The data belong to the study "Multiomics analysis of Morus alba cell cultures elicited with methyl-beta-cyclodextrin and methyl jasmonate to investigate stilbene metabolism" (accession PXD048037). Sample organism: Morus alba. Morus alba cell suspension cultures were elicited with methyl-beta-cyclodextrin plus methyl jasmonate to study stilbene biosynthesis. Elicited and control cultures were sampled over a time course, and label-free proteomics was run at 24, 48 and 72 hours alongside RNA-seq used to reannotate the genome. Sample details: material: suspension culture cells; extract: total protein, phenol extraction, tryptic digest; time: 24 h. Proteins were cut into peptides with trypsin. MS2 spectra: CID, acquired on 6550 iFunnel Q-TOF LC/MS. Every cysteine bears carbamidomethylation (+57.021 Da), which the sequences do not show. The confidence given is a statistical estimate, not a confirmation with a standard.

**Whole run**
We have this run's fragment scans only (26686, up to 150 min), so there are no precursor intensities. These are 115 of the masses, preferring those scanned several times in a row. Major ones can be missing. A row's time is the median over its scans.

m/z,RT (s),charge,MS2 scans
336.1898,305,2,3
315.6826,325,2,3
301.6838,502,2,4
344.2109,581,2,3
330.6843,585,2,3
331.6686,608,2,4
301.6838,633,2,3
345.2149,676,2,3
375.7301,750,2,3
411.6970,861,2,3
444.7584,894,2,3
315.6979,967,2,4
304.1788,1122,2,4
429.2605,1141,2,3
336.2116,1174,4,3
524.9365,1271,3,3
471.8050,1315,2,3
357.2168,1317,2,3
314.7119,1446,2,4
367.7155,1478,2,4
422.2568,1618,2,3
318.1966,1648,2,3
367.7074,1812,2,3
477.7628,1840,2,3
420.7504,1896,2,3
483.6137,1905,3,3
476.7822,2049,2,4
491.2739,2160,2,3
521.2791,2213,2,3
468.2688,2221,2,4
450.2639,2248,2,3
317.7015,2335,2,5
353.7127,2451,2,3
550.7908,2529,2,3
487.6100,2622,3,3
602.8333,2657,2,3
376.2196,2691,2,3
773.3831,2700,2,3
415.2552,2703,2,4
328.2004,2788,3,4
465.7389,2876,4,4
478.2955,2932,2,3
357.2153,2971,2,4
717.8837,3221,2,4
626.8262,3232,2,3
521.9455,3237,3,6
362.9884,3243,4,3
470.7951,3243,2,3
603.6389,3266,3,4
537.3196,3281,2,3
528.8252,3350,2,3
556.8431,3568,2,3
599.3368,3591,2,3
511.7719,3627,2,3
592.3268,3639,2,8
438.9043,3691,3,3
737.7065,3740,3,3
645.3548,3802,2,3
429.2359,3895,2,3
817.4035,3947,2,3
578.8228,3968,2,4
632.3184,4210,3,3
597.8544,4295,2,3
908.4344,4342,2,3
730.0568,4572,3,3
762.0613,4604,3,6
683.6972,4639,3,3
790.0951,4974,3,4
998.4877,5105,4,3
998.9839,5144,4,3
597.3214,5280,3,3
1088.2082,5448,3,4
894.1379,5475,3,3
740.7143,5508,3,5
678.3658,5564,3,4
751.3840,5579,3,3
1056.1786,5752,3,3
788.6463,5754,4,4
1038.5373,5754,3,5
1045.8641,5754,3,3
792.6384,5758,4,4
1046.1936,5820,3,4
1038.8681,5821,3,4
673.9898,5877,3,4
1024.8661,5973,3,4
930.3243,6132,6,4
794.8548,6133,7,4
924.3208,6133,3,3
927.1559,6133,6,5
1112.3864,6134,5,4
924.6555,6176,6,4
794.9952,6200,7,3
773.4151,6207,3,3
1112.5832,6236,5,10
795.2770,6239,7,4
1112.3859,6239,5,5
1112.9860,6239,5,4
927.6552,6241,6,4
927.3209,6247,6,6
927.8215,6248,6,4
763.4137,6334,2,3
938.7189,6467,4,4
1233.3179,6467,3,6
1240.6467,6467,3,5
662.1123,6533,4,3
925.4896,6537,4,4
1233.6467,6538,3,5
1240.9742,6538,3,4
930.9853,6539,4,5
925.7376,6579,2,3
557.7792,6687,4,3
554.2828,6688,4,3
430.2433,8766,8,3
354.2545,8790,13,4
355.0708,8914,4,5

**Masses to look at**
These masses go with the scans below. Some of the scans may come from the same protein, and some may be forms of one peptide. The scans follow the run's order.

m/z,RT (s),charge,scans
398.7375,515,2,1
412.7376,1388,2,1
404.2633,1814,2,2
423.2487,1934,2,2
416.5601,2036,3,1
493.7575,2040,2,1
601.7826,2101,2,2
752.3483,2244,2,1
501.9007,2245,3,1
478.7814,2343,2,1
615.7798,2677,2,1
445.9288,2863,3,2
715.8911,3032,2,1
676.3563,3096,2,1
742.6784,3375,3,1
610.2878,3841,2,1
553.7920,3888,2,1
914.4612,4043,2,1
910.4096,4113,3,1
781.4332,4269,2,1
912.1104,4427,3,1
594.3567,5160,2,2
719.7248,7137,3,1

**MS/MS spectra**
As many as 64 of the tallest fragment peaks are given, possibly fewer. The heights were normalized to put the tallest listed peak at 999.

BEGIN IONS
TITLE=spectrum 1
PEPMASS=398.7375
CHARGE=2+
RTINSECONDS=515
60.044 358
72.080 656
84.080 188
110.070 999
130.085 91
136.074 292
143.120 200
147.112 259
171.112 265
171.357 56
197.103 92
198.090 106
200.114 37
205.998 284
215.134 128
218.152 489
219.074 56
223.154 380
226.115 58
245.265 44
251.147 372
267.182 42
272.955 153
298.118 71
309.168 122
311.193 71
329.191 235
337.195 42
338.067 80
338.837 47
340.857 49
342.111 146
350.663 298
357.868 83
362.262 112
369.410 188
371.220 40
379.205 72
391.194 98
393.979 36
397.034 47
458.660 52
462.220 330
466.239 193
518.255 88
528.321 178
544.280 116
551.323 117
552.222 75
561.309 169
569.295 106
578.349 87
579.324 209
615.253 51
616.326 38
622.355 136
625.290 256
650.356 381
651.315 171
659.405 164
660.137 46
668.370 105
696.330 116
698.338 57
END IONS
Best hit: HLQSIAK - 0.98
Annotation: immonium S 60.044; immonium K-NH3 84.080; immonium H 110.070; y1-NH3 130.085; y1 147.112; y2 218.152; a2 223.154; b2 251.147; b3 379.205; b4 466.239; y5-H2O 528.321; b5-H2O 561.309; b5 579.324; b6 650.356; y6 659.405

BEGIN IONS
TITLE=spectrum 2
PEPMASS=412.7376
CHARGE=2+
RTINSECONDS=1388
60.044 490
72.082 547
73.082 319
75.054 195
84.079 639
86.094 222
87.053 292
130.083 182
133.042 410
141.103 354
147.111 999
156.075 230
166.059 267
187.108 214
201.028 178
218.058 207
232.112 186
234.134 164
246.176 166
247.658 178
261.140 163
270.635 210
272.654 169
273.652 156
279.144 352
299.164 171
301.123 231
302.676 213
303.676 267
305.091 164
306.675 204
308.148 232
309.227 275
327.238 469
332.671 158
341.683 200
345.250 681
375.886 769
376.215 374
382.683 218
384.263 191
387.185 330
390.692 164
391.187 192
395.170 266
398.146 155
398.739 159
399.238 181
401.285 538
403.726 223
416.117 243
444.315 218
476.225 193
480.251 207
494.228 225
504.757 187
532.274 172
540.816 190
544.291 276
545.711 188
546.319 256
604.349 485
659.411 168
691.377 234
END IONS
Against scan 1, this peptide measures about 28.00 Da heavier. Recurring here: scan 1's y1 and y6. Shifted by that mass: that scan's b2 to 279.144, b4 to 494.228.
Best hit: [+27.9949]-HLQSIAK - 0.70; else something unlisted - 0.30
Annotation: immonium S 60.044; immonium K-NH3 84.079; immonium L/I 86.094; y1-NH3 130.083; y1 147.111; b1 166.059; b2-H2O 261.140; b2 279.144; prec-H2O 2+ 403.726; b4-H2O 476.225; b4 494.228; y5 546.319; y6 659.411

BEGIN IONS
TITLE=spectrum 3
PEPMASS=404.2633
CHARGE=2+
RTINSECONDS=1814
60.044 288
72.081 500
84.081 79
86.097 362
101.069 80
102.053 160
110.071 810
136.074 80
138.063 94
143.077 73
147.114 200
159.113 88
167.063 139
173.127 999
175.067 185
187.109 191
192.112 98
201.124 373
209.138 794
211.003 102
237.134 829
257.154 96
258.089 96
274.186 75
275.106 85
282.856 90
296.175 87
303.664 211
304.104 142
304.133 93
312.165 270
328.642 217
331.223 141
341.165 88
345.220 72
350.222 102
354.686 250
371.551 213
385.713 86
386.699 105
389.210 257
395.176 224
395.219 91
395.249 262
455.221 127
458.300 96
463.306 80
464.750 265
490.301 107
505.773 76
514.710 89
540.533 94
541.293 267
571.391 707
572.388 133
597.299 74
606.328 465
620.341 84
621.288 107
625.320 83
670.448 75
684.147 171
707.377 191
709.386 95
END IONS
Best hit: HVLLAVR - 0.98
Annotation: immonium V 72.081; immonium L/I 86.097; immonium H 110.071; a2 209.138; b2 237.134; y2 274.186; y3 345.220; b3 350.222; y4 458.300; b4 463.306; y5 571.391; y6 670.448

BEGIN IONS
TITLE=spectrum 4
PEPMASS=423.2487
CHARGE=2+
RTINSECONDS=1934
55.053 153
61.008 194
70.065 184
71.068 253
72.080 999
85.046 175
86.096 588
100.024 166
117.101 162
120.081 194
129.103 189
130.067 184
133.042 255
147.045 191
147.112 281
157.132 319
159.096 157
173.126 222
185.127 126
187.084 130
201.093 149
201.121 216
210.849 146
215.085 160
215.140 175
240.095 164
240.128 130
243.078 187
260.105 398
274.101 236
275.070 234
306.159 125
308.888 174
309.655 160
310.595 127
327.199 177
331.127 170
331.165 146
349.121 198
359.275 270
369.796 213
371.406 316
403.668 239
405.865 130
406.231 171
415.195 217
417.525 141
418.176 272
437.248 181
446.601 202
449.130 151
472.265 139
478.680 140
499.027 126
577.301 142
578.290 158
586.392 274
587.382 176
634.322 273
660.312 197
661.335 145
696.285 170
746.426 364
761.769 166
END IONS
Best hit: VCNIVLK - 0.85; else something unlisted - 0.15
Annotation: immonium V 72.080; immonium L/I 86.096; y1-H2O 129.103; immonium C(cam) 133.042; y1 147.112; b2 260.105; y5 586.392; y6 746.426

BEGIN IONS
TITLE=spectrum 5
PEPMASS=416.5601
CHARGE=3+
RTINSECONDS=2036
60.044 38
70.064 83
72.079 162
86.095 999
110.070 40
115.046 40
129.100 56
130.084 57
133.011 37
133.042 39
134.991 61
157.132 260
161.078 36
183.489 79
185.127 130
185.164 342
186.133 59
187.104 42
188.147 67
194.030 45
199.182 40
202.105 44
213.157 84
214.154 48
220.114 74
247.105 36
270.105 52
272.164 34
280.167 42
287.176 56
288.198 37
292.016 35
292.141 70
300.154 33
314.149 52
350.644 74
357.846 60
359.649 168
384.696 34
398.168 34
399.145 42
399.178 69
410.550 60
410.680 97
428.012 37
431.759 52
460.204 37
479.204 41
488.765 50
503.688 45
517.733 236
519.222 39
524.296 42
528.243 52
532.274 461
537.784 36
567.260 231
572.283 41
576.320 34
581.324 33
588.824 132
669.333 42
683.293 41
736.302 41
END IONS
Best hit: none found

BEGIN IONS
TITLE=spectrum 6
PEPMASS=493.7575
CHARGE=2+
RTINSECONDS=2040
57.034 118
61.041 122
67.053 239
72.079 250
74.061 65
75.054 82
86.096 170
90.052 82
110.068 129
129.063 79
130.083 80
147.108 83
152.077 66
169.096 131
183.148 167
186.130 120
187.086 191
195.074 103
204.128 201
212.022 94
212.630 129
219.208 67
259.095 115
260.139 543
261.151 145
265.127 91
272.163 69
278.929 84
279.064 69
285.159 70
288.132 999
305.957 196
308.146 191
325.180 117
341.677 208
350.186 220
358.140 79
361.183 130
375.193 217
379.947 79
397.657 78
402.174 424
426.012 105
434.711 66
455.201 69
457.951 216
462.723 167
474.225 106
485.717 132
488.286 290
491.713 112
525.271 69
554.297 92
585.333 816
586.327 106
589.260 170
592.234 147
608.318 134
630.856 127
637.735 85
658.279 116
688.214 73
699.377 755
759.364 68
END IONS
Best hit: TWNPINNK - 0.98
Annotation: a1 74.061; immonium L/I 86.096; y1-NH3 130.083; a2 260.139; y2 261.151; b2 288.132; y6-NH3 2+ 341.677; y6 2+ 350.186; y3 375.193; b3 402.174; y7-NH3 2+ 434.711; y4 488.286; y5 585.333; y6 699.377

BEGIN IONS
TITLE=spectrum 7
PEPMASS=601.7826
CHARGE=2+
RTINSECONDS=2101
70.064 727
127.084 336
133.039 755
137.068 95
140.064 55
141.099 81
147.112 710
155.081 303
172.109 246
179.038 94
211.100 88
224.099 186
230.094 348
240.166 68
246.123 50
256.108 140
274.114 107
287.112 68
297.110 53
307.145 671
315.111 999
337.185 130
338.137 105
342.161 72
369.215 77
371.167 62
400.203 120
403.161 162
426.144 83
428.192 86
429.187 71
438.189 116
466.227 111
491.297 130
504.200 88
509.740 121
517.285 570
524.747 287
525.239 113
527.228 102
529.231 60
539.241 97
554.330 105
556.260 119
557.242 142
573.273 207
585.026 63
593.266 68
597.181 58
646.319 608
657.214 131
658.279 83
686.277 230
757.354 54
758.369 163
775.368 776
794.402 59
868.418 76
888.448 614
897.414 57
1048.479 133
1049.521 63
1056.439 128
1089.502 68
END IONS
Best hit: GPCLEEPICK - 0.99
Annotation: immonium P 70.064; a2 127.084; y1 147.112; b2 155.081; a3 287.112; y2 307.145; b3 315.111; a4 400.203; int(CLE) 403.161; b4 428.192; y4 517.285; y8 2+ 524.747; b5 557.242; y9 2+ 573.273; prec-NH3 2+ 593.266; y5 646.319; b6 686.277; y6-H2O 757.354; y6 775.368; y7 888.448; y8 1048.479; b9 1056.439

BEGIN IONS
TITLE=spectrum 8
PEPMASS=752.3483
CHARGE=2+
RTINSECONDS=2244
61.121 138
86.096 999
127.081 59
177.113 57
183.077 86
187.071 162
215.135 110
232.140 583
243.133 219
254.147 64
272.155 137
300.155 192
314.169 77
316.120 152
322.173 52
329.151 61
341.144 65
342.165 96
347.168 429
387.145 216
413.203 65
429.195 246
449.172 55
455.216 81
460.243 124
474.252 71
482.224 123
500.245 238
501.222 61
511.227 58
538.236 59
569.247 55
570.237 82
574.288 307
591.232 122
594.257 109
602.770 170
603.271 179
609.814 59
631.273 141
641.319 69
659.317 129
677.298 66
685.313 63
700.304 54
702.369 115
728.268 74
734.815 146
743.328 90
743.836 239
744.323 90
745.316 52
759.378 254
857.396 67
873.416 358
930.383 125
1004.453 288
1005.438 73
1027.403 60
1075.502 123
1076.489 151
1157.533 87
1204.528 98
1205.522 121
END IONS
Best hit: DAIEAMNGQNLDGR - 0.99
Annotation: immonium L/I 86.096; b2 187.071; y2 232.140; int(IE) 243.133; b3 300.155; int(AIE) 314.169; y3-H2O 329.151; y3 347.168; b4 429.195; y4 460.243; b5-H2O 482.224; b5 500.245; y5 574.288; y11-NH3 2+ 594.257; y11 2+ 602.770; y11 2+ isotope 603.271; b6 631.273; y12 2+ 659.317; y6-NH3 685.313; prec-H2O 2+ 743.328; prec-NH3 2+ 743.836; b7 745.316; y7 759.378; y8 873.416; b9 930.383; y9 1004.453; b10-NH3 1027.403; y10 1075.502; b11 1157.533; y11 1204.528; y11 isotope 1205.522

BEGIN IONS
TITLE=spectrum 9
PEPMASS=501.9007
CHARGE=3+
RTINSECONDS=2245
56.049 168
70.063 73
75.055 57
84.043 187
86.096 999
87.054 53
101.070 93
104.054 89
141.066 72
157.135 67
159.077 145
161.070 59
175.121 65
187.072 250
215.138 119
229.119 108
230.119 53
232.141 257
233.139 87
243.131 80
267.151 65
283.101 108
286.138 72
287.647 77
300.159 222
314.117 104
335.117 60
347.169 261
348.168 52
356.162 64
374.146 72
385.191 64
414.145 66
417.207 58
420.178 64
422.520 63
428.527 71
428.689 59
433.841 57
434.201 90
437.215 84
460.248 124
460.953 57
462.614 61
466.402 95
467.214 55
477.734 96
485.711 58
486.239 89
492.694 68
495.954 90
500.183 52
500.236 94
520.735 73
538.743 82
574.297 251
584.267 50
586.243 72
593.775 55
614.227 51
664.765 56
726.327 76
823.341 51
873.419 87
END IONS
The same neutral mass as scan 8, in a different charge state and at about the same time. Shared peaks include scan 8's b2, b3, b5, y2, y3, y4, y5 and y8.
Best hit: DAIEAMNGQNLDGR - 0.99
Annotation: immonium E-H2O 84.043; immonium L/I 86.096; immonium Q 101.070; immonium M 104.054; a2 159.077; y1 175.121; b2 187.072; int(LD) 229.119; y2 232.141; b3 300.159; y3 347.169; y8 2+ 437.215; y4 460.248; b5 500.236; y5 574.297; y11-H2O 2+ 593.775; y8 873.419

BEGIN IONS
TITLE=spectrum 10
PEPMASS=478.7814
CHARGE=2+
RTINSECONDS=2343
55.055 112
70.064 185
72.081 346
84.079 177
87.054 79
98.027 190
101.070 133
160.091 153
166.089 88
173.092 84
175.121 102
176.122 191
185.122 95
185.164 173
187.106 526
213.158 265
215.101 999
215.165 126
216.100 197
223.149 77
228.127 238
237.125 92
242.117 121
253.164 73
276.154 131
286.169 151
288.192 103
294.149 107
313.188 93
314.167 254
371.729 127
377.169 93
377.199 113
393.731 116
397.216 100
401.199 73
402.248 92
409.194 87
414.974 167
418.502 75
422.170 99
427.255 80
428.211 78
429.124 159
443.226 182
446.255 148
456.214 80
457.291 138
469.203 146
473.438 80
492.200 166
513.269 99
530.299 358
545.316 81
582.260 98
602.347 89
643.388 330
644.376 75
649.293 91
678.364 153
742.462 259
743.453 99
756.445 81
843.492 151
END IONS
Best hit: DVVIQNLR - 0.95
Annotation: immonium V 72.081; immonium N 87.054; immonium Q 101.070; y1 175.121; a2 187.106; b2 215.101; b3 314.167; y6 2+ 371.729; y3 402.248; b4 427.255; y4-NH3 513.269; y4 530.299; y5 643.388; y6 742.462

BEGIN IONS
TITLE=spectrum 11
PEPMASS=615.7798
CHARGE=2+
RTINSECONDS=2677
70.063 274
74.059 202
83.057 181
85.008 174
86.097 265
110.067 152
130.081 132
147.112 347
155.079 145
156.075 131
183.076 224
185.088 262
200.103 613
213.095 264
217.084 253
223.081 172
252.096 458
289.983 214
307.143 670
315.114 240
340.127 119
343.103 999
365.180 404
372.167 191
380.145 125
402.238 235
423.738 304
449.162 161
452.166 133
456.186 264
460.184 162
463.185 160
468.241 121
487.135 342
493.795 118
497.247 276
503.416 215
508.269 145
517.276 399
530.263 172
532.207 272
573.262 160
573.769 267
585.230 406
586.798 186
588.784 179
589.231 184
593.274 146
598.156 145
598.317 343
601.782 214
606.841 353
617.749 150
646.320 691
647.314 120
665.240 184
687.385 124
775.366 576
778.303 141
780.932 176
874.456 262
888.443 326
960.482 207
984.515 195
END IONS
Against scan 7, this peptide measures about 27.99 Da heavier. Recurring here: that scan's y1, y2, y4, y5, y6, y7 and y9 2+. Moved by the same mass: scan 7's b2 to 183.076, b3 to 343.103, b4 to 456.186, b5 to 585.230.
Best hit: [+27.9949]-GPCLEEPICK - 0.90
Annotation: immonium P 70.063; immonium L/I 86.097; y1 147.112; a2 155.079; b2 183.076; y2 307.143; a3 315.114; b3 343.103; b4 456.186; y4 517.276; int(CLEE) 532.207; y9 2+ 573.262; b5 585.230; y5 646.320; y6 775.366; y7 888.443

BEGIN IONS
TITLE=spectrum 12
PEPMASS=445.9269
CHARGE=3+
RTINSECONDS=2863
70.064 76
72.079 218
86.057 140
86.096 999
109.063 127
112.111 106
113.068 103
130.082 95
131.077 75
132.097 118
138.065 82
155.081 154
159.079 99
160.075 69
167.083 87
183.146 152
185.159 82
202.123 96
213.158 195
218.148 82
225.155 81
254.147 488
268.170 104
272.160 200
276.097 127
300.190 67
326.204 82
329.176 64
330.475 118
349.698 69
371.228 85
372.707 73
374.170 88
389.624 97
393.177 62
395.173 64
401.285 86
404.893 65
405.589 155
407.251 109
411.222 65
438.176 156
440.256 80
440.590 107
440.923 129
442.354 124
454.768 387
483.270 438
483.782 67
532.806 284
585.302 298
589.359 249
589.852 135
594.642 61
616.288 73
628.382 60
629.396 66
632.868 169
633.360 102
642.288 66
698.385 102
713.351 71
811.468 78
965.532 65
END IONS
Best hit: ASLVSAVLYEKR - 0.25; else something unlisted - 0.75
Annotation: immonium V 72.079; immonium L/I 86.096; b2 159.079; b3-H2O 254.147; b3 272.160; int(SLV) 300.190; b4 371.228; prec-NH3 3+ 440.256; prec-NH3 3+ isotope 440.590; prec-NH3 3+ 2nd isotope 440.923; y8 2+ 483.270; y9 2+ 532.806; y10 2+ 589.359; y11 2+ 632.868; y8 965.532

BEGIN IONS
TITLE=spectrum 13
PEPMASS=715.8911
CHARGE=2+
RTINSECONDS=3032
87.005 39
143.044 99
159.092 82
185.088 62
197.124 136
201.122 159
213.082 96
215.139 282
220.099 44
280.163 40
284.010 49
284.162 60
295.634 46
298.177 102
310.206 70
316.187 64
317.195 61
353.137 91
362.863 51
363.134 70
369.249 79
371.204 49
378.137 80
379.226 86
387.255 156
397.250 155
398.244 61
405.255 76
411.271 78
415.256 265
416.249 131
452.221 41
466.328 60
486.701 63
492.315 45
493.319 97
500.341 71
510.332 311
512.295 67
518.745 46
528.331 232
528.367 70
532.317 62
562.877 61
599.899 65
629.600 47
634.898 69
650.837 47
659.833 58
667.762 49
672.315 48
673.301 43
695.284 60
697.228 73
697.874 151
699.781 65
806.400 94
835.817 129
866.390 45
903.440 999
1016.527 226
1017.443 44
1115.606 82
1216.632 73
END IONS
Best hit: ITTVIPGTDESIGK - 0.90
Annotation: int(TV) 201.122; b2 215.139; b3-H2O 298.177; b3 316.187; b4-H2O 397.250; b4 415.256; y9 2+ 452.221; a5 500.341; b5-H2O 510.332; b5 528.331; y13-NH3 2+ 650.837; y8 806.400; y9 903.440; y10 1016.527; y11 1115.606; y12 1216.632

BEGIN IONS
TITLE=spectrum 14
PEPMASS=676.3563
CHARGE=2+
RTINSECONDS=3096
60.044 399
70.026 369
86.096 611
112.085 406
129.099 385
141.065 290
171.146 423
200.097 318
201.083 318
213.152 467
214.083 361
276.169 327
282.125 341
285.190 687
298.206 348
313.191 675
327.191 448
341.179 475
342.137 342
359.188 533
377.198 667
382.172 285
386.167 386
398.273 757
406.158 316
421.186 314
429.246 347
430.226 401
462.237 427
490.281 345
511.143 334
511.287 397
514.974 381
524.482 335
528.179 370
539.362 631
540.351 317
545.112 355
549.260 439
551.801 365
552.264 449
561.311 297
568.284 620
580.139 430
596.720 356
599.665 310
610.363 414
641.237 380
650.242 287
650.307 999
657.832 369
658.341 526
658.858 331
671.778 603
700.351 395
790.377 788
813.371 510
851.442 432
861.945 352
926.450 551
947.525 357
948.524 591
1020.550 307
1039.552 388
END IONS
Best hit: GAAILLYTSGETR - 0.90
Annotation: immonium S 60.044; immonium L/I 86.096; y2 276.169; b4 313.191; y4 462.237; b6 539.362; y5 549.260; y6 650.307; y7 813.371; y8 926.450; b10 947.525; y9 1039.552

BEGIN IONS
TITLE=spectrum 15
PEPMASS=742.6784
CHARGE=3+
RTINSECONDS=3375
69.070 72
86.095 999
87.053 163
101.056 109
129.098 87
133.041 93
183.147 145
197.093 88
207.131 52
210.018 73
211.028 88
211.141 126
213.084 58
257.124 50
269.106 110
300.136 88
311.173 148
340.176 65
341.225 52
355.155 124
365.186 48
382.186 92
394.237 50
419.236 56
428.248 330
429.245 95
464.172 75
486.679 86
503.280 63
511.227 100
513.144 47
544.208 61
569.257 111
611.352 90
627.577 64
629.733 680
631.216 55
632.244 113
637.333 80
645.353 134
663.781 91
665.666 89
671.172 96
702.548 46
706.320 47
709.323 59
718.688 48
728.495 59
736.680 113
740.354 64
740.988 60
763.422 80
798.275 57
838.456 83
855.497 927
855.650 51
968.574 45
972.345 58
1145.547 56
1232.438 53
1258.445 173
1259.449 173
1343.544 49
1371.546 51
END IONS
Best hit: HMIEDDCADNGIPLPNVTSK - 0.90
Annotation: immonium L/I 86.095; immonium C(cam) 133.041; int(IP-CO) 183.147; int(IP) 211.141; b2 269.106; int(PNV) 311.173; b3 382.186; y8 2+ 428.248; b8 2+ 486.679; b4 511.227; b11 2+ 629.733; y6 645.353; prec-H2O 3+ 736.680; y8-NH3 838.456; y8 855.497; y9 968.574; b8 972.345; b11 1258.445; b11 isotope 1259.449; b12 1371.546

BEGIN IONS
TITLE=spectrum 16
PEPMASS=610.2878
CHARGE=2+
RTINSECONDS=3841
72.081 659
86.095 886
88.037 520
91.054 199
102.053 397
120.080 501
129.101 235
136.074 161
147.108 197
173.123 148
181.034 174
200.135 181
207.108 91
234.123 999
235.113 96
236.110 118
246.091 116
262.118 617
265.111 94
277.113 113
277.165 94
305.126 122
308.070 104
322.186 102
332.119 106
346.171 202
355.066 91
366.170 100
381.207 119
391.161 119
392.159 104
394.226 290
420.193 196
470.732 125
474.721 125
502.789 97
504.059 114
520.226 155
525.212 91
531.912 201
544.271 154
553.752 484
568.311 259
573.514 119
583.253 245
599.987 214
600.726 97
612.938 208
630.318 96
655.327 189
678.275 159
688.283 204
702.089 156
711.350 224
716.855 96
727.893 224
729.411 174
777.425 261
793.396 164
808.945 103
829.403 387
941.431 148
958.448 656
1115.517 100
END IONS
Best hit: NFEDFSVSFK - 0.90
Annotation: immonium V 72.081; immonium D 88.037; immonium E 102.053; immonium F 120.080; y1-H2O 129.101; a2 234.123; b2 262.118; y3 381.207; b3 391.161; y8-H2O 2+ 470.732; y7 829.403; y8-NH3 941.431; y8 958.448

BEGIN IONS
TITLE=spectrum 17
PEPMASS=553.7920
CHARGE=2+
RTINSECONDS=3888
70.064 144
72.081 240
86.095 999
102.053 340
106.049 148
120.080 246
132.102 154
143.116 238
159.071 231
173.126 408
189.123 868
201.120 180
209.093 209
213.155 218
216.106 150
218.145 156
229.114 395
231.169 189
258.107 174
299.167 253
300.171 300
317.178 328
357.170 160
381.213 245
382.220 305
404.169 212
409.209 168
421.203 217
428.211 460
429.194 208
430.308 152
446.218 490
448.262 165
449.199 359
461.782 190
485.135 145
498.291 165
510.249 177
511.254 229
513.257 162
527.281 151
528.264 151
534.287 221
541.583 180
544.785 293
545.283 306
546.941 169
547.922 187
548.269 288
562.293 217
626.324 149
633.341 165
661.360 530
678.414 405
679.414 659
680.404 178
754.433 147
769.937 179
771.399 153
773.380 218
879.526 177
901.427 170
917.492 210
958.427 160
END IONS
Best hit: LGDYLVEQGL - 0.99
Annotation: immonium V 72.081; immonium L/I 86.095; y1 132.102; a2 143.116; y2 189.123; y3-H2O 299.167; y3 317.178; y4-H2O 428.211; y4-NH3 429.194; y4 446.218; b4 449.199; y5-H2O 527.281; y5-NH3 528.264; a5 534.287; prec-H2O 2+ 544.785; y5 545.283; b5 562.293; b6 661.360; b8-NH3 901.427

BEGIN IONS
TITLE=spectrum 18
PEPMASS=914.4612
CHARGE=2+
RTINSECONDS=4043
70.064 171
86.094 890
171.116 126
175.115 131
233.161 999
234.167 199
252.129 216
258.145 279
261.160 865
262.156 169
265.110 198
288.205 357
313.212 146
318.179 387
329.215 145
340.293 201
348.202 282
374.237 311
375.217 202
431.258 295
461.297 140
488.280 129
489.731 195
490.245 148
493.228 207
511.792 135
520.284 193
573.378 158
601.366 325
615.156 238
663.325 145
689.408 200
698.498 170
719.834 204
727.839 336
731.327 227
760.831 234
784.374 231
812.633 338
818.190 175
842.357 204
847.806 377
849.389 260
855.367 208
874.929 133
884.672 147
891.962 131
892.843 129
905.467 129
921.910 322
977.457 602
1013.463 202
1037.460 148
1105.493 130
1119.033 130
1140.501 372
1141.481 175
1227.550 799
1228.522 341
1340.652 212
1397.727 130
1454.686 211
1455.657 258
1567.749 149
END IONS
Best hit: LFIGGISYQTDEQ[+0.9840]SLR - 0.85; else something unlisted - 0.15
Annotation: immonium L/I 86.094; y1 175.115; a2 233.161; a2 isotope 234.167; int(GIS) 258.145; b2 261.160; y2 288.205; int(FIG) 318.179; b3 374.237; b4 431.258; b5 488.280; b6 601.366; y13 2+ 727.839; y6-NH3 731.327; y14 2+ 784.374; y7 849.389; prec-H2O 2+ 905.467; y8 977.457; y9 1140.501; y10 1227.550; y11 1340.652; y13 1454.686; y14 1567.749

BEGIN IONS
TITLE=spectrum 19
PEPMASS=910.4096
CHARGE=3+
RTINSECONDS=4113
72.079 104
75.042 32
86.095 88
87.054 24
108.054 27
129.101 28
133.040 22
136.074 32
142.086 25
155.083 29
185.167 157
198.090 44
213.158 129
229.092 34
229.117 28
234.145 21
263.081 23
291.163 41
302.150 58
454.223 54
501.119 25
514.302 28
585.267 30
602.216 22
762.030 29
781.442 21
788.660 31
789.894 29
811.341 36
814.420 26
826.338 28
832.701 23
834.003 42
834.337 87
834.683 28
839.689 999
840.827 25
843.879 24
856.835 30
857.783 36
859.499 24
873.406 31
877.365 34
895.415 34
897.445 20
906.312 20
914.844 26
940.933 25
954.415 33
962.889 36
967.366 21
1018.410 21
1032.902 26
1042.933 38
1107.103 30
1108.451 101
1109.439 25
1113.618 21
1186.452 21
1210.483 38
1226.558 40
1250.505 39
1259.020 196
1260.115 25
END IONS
Best hit: VIPGFMCQGGDFTAGNGTGGESIYGSK with a sodium ion in place of a proton (+21.982 Da) (unlocalised) - 0.40; else something unlisted - 0.60
Annotation: immonium V 72.079; immonium L/I 86.095; immonium N 87.054; y1-H2O 129.101; immonium Y 136.074; a2 185.167; b2 213.158; int(GNG) 229.092; y2 234.145; y3 291.163; int(PGF) 302.150; y4 454.223; b5 514.302; y12 2+ 585.267; y9 897.445; y20-NH3 2+ 954.415; y21 2+ 1042.933; y22 2+ 1108.451; y24 2+ 1210.483; y13 1226.558; y25-NH3 2+ 1250.505; y25 2+ 1259.020

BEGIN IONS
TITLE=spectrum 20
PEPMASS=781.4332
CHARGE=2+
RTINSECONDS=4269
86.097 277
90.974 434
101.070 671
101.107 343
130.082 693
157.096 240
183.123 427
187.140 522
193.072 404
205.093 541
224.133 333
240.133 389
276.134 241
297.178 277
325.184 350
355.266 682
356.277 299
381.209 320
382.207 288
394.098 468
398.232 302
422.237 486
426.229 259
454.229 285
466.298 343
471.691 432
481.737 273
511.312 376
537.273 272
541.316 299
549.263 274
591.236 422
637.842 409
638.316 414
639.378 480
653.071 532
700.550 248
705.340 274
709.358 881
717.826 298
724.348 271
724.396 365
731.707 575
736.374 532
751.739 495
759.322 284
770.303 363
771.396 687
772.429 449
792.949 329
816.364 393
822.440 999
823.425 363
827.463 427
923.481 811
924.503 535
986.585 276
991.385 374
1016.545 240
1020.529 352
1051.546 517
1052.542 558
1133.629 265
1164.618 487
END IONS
Best hit: LGVQLQTIATDFQK - 0.99
Annotation: immonium L/I 86.097; immonium Q 101.070; immonium K 101.107; b4-NH3 381.209; b4 398.232; y3 422.237; y4 537.273; y11-H2O 2+ 637.842; y5 638.316; b6 639.378; y6 709.358; prec-H2O 2+ 772.429; y7 822.440; y8 923.481; y9 1051.546; y9 isotope 1052.542; y10 1164.618

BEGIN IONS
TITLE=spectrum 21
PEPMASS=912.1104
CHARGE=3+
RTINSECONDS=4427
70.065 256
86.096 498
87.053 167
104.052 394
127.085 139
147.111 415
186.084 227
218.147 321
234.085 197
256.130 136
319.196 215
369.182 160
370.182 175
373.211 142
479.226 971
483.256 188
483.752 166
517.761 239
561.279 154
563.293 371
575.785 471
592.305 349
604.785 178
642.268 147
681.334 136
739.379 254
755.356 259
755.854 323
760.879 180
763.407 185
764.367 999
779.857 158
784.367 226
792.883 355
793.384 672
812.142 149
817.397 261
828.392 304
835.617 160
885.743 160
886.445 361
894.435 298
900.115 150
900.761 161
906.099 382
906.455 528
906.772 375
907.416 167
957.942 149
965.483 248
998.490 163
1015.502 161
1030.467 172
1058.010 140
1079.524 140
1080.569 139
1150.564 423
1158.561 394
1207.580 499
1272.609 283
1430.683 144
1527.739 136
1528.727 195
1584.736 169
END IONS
Best hit: HTGPGILSMANAGPGTNGSQFFICTAK - 0.99
Annotation: immonium P 70.065; immonium L/I 86.096; immonium M 104.052; y1 147.111; y2 218.147; int(TGP) 256.130; y3 319.196; y4 479.226; b10 2+ 483.256; b6 563.293; b12 2+ 575.785; y5 592.305; b15 2+ 681.334; y6 739.379; y14-H2O 2+ 755.356; y14-NH3 2+ 755.854; b8 763.407; y14 2+ 764.367; y15-NH3 2+ 784.367; y15 2+ 792.883; y15 2+ isotope 793.384; b18 2+ 817.397; y16 2+ 828.392; y7 886.445; b9 894.435; prec-H2O 3+ 906.099; b10 965.483; b11 1079.524; b12 1150.564; y10 1158.561; b13 1207.580; y11 1272.609; y13 1430.683; y14 1527.739; y15 1584.736

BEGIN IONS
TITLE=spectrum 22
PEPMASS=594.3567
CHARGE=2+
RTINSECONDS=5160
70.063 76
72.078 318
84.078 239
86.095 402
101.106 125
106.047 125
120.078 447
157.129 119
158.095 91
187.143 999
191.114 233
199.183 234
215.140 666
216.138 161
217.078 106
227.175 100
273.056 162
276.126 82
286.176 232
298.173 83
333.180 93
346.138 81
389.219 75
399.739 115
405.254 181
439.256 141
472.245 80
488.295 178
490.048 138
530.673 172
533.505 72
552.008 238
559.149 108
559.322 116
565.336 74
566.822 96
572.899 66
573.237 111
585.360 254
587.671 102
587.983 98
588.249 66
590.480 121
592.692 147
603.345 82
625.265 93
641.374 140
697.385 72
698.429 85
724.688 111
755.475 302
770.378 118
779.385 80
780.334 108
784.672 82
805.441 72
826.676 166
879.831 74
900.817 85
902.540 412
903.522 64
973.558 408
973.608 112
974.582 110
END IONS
Best hit: TLAFGIPILDK - 0.90
Annotation: immonium P 70.063; immonium L/I 86.095; immonium K 101.106; immonium F 120.078; a2 187.143; b2 215.140; int(IL) 227.175; b3 286.176; int(LAFG) 389.219; int(PILD) 439.256; y5 585.360; b6 603.345; y7 755.475; y8 902.540; y9 973.558

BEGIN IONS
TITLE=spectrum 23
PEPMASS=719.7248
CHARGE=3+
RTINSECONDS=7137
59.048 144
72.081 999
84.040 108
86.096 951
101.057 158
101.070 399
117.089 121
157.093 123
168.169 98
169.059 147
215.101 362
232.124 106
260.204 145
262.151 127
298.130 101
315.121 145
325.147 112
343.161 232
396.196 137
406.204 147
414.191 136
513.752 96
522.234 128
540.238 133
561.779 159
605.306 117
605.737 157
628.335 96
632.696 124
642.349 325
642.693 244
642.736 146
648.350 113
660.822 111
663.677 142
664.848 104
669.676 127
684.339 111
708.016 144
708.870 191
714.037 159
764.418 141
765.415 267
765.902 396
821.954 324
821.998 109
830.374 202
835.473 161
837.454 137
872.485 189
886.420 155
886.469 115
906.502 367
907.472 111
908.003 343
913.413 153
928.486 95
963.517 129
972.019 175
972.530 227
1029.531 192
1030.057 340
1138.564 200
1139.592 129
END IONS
Best hit: VDQATLFDLILAANYLNIK with a sodium ion in place of a proton (+21.982 Da); the site is not settled - 0.90
Annotation: immonium V 72.081; immonium L/I 86.096; immonium Q 101.070; b2 215.101; b3-H2O 325.147; b3 343.161; b4 414.191; b6 628.335; y17 3+ 648.350; prec-NH3 3+ 714.037; y6 764.418; y13 2+ 765.415; y14 2+ 821.954; y7 835.473; y15 2+ 872.485; y8 906.502; y16 2+ 908.003; y17-NH3 2+ 963.517; y17 2+ 972.019; y18 2+ 1029.531; b10 1138.564

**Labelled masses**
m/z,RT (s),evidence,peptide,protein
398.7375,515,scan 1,HLQSIAK,Calcyclin-binding protein (W9S6M3)
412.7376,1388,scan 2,[+27.9949]-HLQSIAK (uncertain),"Calcyclin-binding protein (W9S6M3), if the peptide is right"
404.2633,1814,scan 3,HVLLAVR,Histone H2A (W9SJX9)
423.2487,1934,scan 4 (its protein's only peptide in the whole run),VCNIVLK,C2H2-type domain-containing protein (W9R6I8) (rests on one peptide)
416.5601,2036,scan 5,unassigned,-
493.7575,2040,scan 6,TWNPINNK,RBCS
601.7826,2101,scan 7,GPCLEEPICK,PLAT domain-containing protein (W9RJ27)
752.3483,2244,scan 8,DAIEAMNGQNLDGR,Glycine-rich RNA-binding protein 7 (W9QGZ6)
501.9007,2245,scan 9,DAIEAMNGQNLDGR,Glycine-rich RNA-binding protein 7 (W9QGZ6)
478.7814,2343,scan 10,DVVIQNLR,Vacuolar-sorting receptor 1 (W9RG58)
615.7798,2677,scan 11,[+27.9949]-GPCLEEPICK,PLAT domain-containing protein (W9RJ27)
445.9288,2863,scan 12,ASLVSAVLYEKR (only a guess),"Proteasome subunit beta type-3-A (W9QYY7), if the peptide is right"
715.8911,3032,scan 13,ITTVIPGTDESIGK,ACT domain-containing protein (W9S3U2)
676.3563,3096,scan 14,GAAILLYTSGETR,DEAD-box ATP-dependent RNA helicase 53 (W9T057)
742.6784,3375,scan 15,HMIEDDCADNGIPLPNVTSK,SKP1-like protein (W9QZI9)
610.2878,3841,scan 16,NFEDFSVSFK,Vacuolar-sorting receptor 1 (W9RG58)
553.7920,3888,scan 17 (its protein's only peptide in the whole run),LGDYLVEQGL,Profilin (W9R775) (rests on one peptide)
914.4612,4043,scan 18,LFIGGISYQTDEQ[+0.9840]SLR,Glycine-rich RNA-binding protein 2 (W9RRE1)
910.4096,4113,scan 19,VIPGFMCQGGDFTAGNGTGGESIYGSK with a sodium ion in place of a proton (+21.982 Da); the site is not settled (only a guess),"Peptidyl-prolyl cis-trans isomerase (W9QSX5), if the peptide is right"
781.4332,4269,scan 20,LGVQLQTIATDFQK,Proteasome subunit beta type-3-A (W9QYY7)
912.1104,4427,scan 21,HTGPGILSMANAGPGTNGSQFFICTAK,Peptidyl-prolyl cis-trans isomerase (W9QSX5)
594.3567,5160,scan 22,TLAFGIPILDK,DEAD-box ATP-dependent RNA helicase 53 (W9T057)
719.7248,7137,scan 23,VDQATLFDLILAANYLNIK with a sodium ion in place of a proton (+21.982 Da) (unlocalised),SKP1-like protein (W9QZI9)

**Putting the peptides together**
- Scans 10 and 16: 2 peptides of Vacuolar-sorting receptor 1 (L484_013979, W9RG58, Morus notabilis). These scans cover residues 76-85 and 277-284 of its 628 residues.
- Scans 14 and 22: 2 peptides of DEAD-box ATP-dependent RNA helicase 53 (L484_017721, W9T057, Morus notabilis). These scans cover residues 153-163 and 444-456 of its 702 residues.
- Scans 15 and 23: 2 peptides of SKP1-like protein (L484_016022, W9QZI9, Morus notabilis). These scans cover residues 32-51 and 90-108 of its 157 residues.